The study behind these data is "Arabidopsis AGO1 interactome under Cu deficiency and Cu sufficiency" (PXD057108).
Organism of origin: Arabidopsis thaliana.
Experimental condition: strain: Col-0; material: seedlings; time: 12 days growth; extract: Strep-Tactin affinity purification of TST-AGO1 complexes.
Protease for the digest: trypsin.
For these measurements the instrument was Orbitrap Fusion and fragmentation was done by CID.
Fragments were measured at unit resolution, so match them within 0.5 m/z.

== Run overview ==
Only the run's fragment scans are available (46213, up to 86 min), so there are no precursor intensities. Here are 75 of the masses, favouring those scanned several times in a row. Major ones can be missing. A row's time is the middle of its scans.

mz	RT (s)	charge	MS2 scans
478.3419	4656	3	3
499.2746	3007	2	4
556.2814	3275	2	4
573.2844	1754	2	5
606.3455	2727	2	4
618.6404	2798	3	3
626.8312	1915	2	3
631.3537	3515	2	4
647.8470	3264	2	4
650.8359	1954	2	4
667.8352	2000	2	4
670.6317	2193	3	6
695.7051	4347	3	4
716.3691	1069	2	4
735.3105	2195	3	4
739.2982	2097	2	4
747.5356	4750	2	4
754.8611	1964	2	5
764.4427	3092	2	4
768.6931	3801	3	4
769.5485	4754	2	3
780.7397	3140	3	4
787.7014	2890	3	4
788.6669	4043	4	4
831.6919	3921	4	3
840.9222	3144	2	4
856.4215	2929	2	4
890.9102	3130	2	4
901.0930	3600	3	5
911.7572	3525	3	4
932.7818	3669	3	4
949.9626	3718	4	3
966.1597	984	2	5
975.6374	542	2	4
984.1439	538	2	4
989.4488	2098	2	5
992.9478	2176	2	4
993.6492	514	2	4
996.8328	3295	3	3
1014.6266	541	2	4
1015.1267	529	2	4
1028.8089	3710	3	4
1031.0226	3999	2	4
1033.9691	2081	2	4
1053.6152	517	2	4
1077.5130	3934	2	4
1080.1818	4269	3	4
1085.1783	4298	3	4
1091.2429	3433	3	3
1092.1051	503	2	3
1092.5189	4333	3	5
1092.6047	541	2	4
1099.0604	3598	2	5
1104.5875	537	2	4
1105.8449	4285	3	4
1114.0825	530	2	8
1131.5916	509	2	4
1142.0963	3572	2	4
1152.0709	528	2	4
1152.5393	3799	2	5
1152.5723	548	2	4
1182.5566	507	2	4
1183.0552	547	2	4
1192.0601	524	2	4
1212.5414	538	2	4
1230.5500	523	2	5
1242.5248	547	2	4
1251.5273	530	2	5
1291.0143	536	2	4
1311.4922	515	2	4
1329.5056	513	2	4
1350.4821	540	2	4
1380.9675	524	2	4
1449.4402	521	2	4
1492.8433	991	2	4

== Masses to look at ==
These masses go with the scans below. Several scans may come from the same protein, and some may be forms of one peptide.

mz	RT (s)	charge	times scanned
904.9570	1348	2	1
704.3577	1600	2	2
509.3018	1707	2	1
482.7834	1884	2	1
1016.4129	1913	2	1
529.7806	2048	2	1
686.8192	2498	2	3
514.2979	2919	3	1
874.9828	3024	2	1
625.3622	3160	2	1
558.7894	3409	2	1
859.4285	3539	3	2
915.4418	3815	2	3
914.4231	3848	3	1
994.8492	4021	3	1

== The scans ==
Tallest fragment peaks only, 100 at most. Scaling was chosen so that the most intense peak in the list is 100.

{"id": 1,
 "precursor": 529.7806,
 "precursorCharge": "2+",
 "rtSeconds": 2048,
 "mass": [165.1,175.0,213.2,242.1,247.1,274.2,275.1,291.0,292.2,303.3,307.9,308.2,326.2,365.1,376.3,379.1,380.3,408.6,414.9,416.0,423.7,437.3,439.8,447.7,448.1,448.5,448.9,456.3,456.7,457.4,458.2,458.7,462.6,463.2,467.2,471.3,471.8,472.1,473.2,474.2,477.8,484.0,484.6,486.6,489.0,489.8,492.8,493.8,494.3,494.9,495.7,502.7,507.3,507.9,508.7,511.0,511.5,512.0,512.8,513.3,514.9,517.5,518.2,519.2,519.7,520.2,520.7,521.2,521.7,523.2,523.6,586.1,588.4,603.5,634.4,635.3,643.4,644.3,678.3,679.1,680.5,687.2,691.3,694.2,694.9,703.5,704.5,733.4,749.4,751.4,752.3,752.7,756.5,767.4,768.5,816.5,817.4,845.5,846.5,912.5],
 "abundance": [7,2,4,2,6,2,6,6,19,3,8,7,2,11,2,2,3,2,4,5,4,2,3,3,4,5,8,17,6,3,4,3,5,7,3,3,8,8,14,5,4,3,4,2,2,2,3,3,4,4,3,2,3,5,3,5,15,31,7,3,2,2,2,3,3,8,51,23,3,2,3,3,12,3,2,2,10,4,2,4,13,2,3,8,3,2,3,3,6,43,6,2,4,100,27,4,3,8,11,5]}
Explained peaks: y7 at 767.4 | precursor-18^2+ at 520.7 | y7 isotope at 768.5 | b2 at 292.2 | y6 at 680.5 | y3 at 365.1 | y7-18 at 749.4 | b2-17 at 275.1 | b8 at 912.5 | b2-18 at 274.2 | b3 at 379.1
Match: YKSSLDAFK - 55%
Protein: ADP,ATP carrier protein 1, mitochondrial (AAC1, P31167), if the peptide is right

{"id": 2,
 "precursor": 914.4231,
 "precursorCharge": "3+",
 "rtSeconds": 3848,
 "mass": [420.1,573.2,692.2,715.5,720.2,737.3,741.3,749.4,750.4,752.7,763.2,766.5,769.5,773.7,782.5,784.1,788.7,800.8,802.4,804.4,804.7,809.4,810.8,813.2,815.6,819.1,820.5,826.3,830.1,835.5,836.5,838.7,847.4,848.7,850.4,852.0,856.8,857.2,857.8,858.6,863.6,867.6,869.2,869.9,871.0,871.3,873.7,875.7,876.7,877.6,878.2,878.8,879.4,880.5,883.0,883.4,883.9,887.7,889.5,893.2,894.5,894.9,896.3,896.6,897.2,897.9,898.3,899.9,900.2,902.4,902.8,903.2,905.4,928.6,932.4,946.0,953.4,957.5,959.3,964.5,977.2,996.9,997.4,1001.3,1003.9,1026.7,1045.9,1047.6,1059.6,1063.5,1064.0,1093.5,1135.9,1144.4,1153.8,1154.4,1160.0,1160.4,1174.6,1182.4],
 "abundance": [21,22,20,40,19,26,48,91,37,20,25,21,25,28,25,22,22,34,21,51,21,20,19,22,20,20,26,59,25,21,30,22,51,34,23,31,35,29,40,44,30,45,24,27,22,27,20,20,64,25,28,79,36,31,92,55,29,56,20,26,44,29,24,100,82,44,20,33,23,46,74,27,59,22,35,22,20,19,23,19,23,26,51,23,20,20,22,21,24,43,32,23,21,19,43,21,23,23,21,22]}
Explained peaks: b16^2+ at 883.0 | y9 at 749.4 | b15^2+ at 826.3 | b18^2+ at 997.4 | y9 isotope at 750.4 | b17^2+ at 932.4 | b8 at 850.4 | y16^2+ at 784.1 | y8 at 692.2 | y20^2+ at 1003.9
Match: LADC[Carbamidomethyl]SSTDPEVSEIFIVEGDSAGGSAK - 90%
Protein: DNA gyrase subunit B, mitochondrial (GYRBM, Q94BZ7)

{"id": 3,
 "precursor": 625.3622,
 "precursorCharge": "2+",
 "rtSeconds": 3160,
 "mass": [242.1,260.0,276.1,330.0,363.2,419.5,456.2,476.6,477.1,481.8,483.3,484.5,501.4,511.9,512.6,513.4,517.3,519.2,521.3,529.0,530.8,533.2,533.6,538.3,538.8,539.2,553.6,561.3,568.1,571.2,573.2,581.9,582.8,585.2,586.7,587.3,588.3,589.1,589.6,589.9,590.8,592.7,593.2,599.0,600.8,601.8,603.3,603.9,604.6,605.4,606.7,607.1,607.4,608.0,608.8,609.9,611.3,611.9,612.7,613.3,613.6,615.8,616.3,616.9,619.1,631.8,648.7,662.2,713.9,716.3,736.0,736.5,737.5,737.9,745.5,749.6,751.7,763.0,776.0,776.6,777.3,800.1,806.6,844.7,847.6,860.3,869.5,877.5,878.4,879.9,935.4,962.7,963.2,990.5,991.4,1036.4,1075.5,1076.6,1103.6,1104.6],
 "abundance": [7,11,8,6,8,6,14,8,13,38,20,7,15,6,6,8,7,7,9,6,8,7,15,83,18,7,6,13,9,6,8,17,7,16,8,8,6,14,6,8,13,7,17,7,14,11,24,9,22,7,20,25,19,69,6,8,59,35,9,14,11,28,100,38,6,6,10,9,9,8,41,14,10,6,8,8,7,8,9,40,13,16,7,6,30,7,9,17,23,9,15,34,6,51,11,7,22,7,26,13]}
Explained peaks: precursor-18^2+ at 616.3 | y9^2+ at 538.3 | b9 at 990.5 | y6 at 776.6 | y8^2+ at 481.8 | y8 at 962.7 | y7 at 847.6 | b10 at 1103.6 | b6-18 at 603.3 | y9 or a10 at 1075.5 | y4-18 at 483.3 | b8 at 877.5 | y10^2+ at 581.9 | y4 at 501.4 | b5-18 at 456.2 | b10 isotope at 1104.6 | b9 isotope at 991.4 | y4-18 isotope at 484.5
Match: SSLDAFKQILK - 99%
Protein: ADP,ATP carrier protein 1, mitochondrial (AAC1, P31167)

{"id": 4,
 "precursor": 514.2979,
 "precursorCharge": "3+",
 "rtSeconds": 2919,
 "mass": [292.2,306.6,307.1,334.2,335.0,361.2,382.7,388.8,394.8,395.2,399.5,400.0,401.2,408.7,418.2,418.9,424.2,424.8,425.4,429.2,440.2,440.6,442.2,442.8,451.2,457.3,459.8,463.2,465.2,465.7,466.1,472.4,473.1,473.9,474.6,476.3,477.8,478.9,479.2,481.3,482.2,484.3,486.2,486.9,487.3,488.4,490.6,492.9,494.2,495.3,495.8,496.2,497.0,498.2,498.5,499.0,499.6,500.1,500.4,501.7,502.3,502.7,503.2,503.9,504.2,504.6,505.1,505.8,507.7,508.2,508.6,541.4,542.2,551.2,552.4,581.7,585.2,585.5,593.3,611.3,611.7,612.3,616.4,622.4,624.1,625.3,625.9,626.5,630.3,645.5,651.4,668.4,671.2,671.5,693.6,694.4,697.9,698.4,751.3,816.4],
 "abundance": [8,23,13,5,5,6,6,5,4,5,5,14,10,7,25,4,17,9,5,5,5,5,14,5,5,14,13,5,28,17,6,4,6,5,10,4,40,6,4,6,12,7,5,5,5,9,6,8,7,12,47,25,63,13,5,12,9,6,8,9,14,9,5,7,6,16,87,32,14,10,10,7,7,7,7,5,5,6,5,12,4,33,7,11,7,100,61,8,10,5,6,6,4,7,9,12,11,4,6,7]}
Explained peaks: y11^2+ at 625.3 | y7^2+ at 424.2 | b6 at 694.4 | b12^2+ at 697.9 | b2 at 292.2
Match: YKSSLDAFKQILK - 95%
Protein: ADP,ATP carrier protein 1, mitochondrial (AAC1, P31167)

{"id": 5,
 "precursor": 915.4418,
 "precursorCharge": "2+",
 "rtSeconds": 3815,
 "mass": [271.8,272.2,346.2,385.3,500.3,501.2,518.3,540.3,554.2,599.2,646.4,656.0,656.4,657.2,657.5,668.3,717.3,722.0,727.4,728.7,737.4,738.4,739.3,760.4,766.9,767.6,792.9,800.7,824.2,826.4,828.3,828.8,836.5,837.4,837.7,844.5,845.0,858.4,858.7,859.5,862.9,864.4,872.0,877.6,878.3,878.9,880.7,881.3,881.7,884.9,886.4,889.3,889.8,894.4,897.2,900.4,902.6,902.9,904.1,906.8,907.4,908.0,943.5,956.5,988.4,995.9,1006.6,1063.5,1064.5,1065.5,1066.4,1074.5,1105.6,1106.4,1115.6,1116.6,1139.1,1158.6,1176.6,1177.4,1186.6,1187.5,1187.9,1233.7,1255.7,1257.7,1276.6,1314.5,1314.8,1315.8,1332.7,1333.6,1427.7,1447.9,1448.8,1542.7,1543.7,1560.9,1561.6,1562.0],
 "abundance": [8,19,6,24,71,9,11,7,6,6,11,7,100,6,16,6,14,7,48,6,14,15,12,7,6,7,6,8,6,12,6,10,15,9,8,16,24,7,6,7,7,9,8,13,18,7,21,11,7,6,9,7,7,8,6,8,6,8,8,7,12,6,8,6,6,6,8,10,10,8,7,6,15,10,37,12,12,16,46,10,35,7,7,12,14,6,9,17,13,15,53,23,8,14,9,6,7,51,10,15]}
Explained peaks: none made
Match: unidentified

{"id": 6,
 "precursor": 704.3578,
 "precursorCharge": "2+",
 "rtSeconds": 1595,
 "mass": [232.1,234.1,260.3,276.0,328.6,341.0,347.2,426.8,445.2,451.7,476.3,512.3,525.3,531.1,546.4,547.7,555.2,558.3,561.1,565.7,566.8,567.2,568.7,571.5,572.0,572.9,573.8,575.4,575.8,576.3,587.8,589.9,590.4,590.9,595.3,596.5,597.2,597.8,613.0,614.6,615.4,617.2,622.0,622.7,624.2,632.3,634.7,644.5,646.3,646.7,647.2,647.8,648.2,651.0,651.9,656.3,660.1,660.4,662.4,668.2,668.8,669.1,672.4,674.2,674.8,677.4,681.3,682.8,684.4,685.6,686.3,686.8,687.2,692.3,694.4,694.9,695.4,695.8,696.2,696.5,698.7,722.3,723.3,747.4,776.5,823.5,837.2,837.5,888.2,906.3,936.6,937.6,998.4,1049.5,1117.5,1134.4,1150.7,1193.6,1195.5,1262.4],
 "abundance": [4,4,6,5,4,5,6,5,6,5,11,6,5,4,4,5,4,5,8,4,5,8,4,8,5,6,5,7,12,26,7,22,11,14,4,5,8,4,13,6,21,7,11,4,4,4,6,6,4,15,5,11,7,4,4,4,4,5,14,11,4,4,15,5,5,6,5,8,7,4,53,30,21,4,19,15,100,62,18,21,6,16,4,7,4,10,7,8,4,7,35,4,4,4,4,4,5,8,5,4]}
Explained peaks: precursor-18^2+ at 695.4 | b6 at 686.3 | y8 at 936.6 | y10^2+ at 576.3 | y11-18^2+ at 615.4 | y6 at 722.3 | b6-18 at 668.2 | b7 at 823.5 | y7 at 837.5 | y3 at 347.2 | b3-18 at 341.0 | y10 at 1150.7 | y8 isotope at 937.6 | y6 isotope at 723.3 | y2 at 234.1
Match: C[Carbamidomethyl]PTIVDHHTISK - 99%
Protein: Aldehyde dehydrogenase family 3 member F1 (ALDH3F1, Q70E96)

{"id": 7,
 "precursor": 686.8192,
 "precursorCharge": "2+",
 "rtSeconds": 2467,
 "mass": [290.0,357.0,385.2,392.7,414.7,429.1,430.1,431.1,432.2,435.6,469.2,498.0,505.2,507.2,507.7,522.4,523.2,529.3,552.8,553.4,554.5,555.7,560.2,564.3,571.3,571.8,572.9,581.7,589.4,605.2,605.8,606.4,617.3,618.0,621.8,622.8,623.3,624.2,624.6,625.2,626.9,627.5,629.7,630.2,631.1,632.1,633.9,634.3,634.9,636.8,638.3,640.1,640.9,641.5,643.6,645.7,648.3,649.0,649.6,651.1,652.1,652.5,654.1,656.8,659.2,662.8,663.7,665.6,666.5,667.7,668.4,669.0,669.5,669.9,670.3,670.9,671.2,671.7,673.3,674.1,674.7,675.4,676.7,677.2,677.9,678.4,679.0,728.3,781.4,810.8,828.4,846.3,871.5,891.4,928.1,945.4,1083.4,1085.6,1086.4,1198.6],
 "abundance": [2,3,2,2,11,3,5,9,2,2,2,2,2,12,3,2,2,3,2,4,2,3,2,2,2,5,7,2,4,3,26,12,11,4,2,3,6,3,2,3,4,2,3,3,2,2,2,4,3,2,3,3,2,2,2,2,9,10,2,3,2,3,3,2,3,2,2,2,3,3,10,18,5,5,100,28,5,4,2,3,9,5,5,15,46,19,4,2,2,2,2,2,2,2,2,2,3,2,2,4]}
Explained peaks: none made
Match: no reliable match

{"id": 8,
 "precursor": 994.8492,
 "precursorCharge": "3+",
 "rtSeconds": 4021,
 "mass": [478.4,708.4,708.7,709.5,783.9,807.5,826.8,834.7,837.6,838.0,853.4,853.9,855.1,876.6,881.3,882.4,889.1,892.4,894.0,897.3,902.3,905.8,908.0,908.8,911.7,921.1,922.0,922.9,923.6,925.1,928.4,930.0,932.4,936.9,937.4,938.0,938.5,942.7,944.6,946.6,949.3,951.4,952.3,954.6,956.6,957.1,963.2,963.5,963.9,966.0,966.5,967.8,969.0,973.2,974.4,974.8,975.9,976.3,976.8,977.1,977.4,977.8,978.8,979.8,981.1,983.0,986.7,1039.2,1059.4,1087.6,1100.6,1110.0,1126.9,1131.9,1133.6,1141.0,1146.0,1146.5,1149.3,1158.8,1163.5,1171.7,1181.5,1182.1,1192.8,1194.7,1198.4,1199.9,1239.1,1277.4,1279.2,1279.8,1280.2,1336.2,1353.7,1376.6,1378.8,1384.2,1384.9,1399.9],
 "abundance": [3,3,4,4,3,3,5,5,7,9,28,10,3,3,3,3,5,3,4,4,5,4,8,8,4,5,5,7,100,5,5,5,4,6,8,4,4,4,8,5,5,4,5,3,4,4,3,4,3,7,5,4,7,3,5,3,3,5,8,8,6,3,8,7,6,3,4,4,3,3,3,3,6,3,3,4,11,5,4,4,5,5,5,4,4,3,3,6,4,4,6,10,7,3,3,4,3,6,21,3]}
Explained peaks: none made
Match: not identified

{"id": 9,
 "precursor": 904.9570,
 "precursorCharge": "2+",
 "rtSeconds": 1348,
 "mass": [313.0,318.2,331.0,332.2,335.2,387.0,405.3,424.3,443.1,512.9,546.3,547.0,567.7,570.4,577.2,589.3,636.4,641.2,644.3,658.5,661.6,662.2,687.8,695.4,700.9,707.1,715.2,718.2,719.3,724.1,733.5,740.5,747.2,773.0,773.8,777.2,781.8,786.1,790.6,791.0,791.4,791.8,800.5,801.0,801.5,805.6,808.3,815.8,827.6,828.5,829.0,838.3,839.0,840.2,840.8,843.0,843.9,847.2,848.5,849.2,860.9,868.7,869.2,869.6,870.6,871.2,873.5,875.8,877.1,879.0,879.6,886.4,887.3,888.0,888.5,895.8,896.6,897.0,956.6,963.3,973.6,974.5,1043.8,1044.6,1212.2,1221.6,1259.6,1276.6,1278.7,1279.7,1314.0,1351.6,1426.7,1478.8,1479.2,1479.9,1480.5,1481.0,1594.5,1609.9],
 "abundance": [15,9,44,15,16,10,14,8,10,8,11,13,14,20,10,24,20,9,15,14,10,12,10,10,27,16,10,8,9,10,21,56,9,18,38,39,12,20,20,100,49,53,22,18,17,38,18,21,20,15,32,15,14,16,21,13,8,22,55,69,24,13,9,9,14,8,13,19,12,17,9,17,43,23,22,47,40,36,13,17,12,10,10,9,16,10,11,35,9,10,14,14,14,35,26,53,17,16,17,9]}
Explained peaks: precursor-18^2+ at 895.8 | y3 at 331.0 | y13^2+ at 777.2 | y14^2+ at 805.6 | b13 at 1478.8 | y11 at 1276.6 | y11-17 at 1259.6 | b11 at 1221.6 | y12^2+ at 695.4 | y14 at 1609.9
Match: AQGYLSSKKEEEKPSQ - 99%
Protein: Mitochondrial pyruvate carrier 1 (MPC1, Q949R9)

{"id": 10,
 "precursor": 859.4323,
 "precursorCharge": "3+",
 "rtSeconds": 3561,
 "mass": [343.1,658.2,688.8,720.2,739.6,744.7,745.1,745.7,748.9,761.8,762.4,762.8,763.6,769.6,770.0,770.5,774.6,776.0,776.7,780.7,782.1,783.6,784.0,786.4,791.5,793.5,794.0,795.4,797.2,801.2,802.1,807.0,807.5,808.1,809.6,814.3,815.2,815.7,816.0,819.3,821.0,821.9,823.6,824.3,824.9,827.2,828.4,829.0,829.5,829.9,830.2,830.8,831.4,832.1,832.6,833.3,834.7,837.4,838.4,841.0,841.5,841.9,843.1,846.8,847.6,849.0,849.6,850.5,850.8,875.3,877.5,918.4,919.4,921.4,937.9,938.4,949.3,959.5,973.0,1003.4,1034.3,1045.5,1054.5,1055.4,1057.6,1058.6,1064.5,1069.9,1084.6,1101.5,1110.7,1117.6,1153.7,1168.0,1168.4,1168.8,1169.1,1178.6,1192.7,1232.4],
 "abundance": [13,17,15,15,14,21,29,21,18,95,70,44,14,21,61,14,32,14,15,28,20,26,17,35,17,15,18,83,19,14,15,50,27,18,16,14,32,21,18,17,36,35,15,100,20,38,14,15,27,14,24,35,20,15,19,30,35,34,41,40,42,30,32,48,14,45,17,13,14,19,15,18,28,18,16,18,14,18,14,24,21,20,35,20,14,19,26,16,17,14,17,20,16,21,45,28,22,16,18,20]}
Explained peaks: y15^2+ at 846.8 | y22^2+ at 1168.4 | y20^2+ or b11-17 at 1054.5 | y7 at 786.4 | y9 at 1064.5 | y19^2+ at 1003.4 | y14^2+ at 782.1 | b21^2+ at 1117.6 | y23^2+ at 1232.4 | y16^2+ at 875.3 | y17^2+ at 918.4 | y10 at 1192.7 | y21^2+ at 1110.7 | b8 at 828.4 | y8 at 949.3 | y3 at 343.1
Match: IQDLTGLSGEGNKAQDYLC[Carbamidomethyl]GLAPR - 99%
Protein: Stearoyl-[acyl-carrier-protein] 9-desaturase 7, chloroplastic (FAB2, O22832)

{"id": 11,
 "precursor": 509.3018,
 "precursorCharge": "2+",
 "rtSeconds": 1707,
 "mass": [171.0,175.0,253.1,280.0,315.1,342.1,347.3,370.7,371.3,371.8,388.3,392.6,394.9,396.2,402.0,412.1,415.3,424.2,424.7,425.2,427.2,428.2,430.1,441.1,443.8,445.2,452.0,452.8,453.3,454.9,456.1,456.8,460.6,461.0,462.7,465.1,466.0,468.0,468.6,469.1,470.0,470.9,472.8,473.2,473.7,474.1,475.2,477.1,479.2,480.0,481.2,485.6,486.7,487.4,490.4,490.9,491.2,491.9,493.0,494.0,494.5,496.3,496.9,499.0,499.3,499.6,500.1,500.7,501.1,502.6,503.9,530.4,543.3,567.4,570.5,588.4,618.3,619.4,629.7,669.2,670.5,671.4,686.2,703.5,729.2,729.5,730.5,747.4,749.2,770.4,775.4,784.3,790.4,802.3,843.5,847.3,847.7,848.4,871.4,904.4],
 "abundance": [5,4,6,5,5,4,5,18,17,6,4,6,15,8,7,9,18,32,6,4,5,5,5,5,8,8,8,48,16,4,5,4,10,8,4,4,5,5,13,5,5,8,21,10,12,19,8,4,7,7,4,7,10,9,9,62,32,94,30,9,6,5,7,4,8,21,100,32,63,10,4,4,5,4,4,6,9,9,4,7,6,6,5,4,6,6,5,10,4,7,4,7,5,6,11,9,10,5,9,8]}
Explained peaks: precursor-18^2+ at 500.1 | y9^2+ at 452.8 | y8^2+ at 424.2 | y8 at 847.7 | b5-18 at 412.1 | b9 at 871.4 | y9 at 904.4 | b8 at 770.4 | y5 at 588.4 | b7 at 671.4 | y7 at 790.4 | b6 at 543.3 | b2 at 171.0 | b5 at 430.1 | y3 at 347.3 | b4 at 315.1 | y5-18 at 570.5
Match: LGGSDLKVTK - 99%
Protein: Uncharacterized oxidoreductase At1g06690, chloroplastic (At1g06690, Q94A68)

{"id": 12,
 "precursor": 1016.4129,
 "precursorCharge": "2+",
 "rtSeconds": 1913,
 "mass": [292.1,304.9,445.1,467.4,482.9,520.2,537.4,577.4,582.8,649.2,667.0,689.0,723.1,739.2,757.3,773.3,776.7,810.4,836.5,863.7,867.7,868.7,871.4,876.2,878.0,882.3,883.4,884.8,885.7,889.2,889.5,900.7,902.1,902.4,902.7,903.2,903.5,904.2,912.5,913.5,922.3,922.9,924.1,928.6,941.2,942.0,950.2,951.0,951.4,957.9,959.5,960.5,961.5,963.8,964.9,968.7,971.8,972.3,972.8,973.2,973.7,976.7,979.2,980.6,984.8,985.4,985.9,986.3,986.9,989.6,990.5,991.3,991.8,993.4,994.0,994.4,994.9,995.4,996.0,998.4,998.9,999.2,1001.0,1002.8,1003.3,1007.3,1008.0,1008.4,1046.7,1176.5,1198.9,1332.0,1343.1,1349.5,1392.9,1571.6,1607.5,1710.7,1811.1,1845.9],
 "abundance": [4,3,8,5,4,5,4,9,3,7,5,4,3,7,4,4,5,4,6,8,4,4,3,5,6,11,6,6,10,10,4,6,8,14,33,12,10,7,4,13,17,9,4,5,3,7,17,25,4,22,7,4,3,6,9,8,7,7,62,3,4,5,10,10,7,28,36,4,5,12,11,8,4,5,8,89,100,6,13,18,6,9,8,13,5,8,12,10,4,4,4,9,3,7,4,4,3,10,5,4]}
Explained peaks: none made
Match: unknown

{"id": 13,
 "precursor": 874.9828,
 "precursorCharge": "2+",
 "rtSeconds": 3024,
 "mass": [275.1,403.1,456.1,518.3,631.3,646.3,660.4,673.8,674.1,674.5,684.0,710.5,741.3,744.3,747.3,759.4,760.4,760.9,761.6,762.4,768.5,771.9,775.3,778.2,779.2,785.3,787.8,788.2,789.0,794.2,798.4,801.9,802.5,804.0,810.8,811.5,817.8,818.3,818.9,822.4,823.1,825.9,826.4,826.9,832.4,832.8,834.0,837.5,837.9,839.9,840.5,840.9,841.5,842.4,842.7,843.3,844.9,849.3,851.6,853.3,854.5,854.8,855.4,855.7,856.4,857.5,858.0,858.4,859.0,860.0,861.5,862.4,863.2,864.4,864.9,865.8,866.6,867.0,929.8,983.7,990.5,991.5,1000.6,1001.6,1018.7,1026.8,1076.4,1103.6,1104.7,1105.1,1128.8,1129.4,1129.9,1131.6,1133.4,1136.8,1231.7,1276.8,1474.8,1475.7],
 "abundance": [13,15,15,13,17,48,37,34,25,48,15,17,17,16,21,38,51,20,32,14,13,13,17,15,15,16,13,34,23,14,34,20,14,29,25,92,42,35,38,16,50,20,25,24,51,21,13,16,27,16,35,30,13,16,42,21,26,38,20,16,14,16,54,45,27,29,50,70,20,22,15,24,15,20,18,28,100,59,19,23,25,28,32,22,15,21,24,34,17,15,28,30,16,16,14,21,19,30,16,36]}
Compared with scan 3, the neutral mass is about 499.24 Da heavier. Recurring here: scan 3's b9 and b10. Moved by the same mass, divided by the ion's charge: that scan's y4 to 1000.6 (y9 here), y9^2+ to 788.2 (y14^2+ here).
Explained peaks: y6 at 646.3 | y7 at 759.4 | b10 at 1103.6 | y14^2+ at 788.2 | y9 at 1000.6 | y10 at 1128.8 | b9 at 990.5 | y12^2+ at 674.1 | y9 isotope at 1001.6 | b11 at 1231.7 | b10 isotope at 1104.7 | b13 at 1474.8 | b4 at 403.1 | b5-18 at 456.1 | y5 at 518.3 | y3 at 275.1
Match: SSLDAFKQILKNEGAK - 99%
Protein: ADP,ATP carrier protein 1, mitochondrial (AAC1, P31167)

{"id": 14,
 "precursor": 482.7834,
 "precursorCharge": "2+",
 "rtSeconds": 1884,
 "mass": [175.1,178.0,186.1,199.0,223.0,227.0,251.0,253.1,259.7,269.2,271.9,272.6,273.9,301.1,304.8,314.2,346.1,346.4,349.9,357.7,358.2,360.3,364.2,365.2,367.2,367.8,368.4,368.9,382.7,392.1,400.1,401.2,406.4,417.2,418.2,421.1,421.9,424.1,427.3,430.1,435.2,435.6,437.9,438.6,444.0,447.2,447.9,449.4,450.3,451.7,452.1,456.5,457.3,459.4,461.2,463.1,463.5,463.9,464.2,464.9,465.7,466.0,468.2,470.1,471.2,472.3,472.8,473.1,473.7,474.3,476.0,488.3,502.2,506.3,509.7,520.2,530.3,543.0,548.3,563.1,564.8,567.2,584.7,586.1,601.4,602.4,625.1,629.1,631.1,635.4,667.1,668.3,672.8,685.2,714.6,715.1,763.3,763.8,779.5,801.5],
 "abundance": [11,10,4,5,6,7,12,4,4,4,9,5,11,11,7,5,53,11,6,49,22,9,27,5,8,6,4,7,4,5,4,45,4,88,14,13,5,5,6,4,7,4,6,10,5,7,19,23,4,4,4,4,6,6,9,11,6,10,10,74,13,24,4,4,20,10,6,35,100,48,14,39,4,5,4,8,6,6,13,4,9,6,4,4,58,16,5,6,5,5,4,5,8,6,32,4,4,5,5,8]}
Explained peaks: precursor-18^2+ at 473.7 | y4 at 417.2 | y6 at 601.4 | y7^2+ at 357.7 | y8^2+ at 401.2 | y5 at 488.3 | y7 at 714.6 | b3 at 364.2 | y6 isotope at 602.4 | y4 isotope at 418.2 | b5 at 548.3 | b2 at 251.0 | y1 at 175.1 | y3 at 360.3 | y8 at 801.5 | b5-18 at 530.3 | a2 at 223.0 | b3 isotope at 365.2
Match: YSLLAGGKR - 99%
Protein: Heterodimeric geranylgeranyl pyrophosphate synthase large subunit 1, chloroplastic (GGPPS1, P34802) (or a close relative)

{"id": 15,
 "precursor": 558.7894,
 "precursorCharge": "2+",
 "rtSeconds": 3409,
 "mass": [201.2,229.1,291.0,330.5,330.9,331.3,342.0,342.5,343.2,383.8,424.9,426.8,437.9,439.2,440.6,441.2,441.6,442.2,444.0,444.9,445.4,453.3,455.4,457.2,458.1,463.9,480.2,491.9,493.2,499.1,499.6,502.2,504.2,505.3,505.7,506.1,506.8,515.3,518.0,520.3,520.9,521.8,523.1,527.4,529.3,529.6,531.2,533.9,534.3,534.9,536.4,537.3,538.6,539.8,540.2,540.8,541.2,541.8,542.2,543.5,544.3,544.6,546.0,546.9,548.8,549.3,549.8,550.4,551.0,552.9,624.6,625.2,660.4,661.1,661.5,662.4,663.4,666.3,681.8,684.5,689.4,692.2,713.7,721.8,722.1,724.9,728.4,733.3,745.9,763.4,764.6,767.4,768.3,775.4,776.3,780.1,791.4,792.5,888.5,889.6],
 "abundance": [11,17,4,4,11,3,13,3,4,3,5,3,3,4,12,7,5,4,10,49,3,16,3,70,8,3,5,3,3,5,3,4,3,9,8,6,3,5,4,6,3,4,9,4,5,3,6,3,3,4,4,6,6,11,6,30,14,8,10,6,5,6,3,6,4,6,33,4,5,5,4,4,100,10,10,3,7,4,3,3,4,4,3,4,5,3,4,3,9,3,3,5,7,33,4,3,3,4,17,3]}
Explained peaks: y6 at 660.4 | b4 at 457.2 | y8^2+ at 444.9 | precursor-18^2+ at 549.8 | y7 at 775.4 | y8 at 888.5 | b2 at 229.1 | b3 at 342.0 | a2 at 201.2 | y6^2+ at 330.9 | b4 isotope at 458.1 | y7 isotope at 776.3 | b4-18 at 439.2 | y8 isotope at 889.6
Match: DILDPPGFSR - 30%
Protein: ER membrane protein complex subunit 4 (AT9943_LOCUS18832, A0A7G2F9S3), if the peptide is right

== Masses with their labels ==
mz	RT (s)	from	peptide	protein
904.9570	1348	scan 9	AQGYLSSKKEEEKPSQ	MPC1
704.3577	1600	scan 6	C[Carbamidomethyl]PTIVDHHTISK	ALDH3F1
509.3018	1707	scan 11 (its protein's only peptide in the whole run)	LGGSDLKVTK	At1g06690 (rests on one peptide)
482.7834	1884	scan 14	YSLLAGGKR	GGPPS1 (or a close relative)
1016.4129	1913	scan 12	unlabelled	-
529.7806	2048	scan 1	YKSSLDAFK (uncertain)	AAC1, if the peptide is right
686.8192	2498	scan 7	unlabelled	-
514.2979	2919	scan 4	YKSSLDAFKQILK	AAC1
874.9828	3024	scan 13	SSLDAFKQILKNEGAK	AAC1
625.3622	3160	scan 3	SSLDAFKQILK	AAC1
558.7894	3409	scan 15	DILDPPGFSR (only a guess)	ER membrane protein complex subunit 4 (A0A7G2F9S3), if the peptide is right
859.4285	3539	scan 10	IQDLTGLSGEGNKAQDYLC[Carbamidomethyl]GLAPR	FAB2
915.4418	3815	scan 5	unlabelled	-
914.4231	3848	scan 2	LADC[Carbamidomethyl]SSTDPEVSEIFIVEGDSAGGSAK	GYRBM
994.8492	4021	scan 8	unlabelled	-

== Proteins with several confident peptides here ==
- Scans 3, 4 and 13: 3 peptides of ADP,ATP carrier protein 1, mitochondrial (AAC1, P31167). These scans cover residues 324-341 of its 381 residues. Scan 1 may belong here too.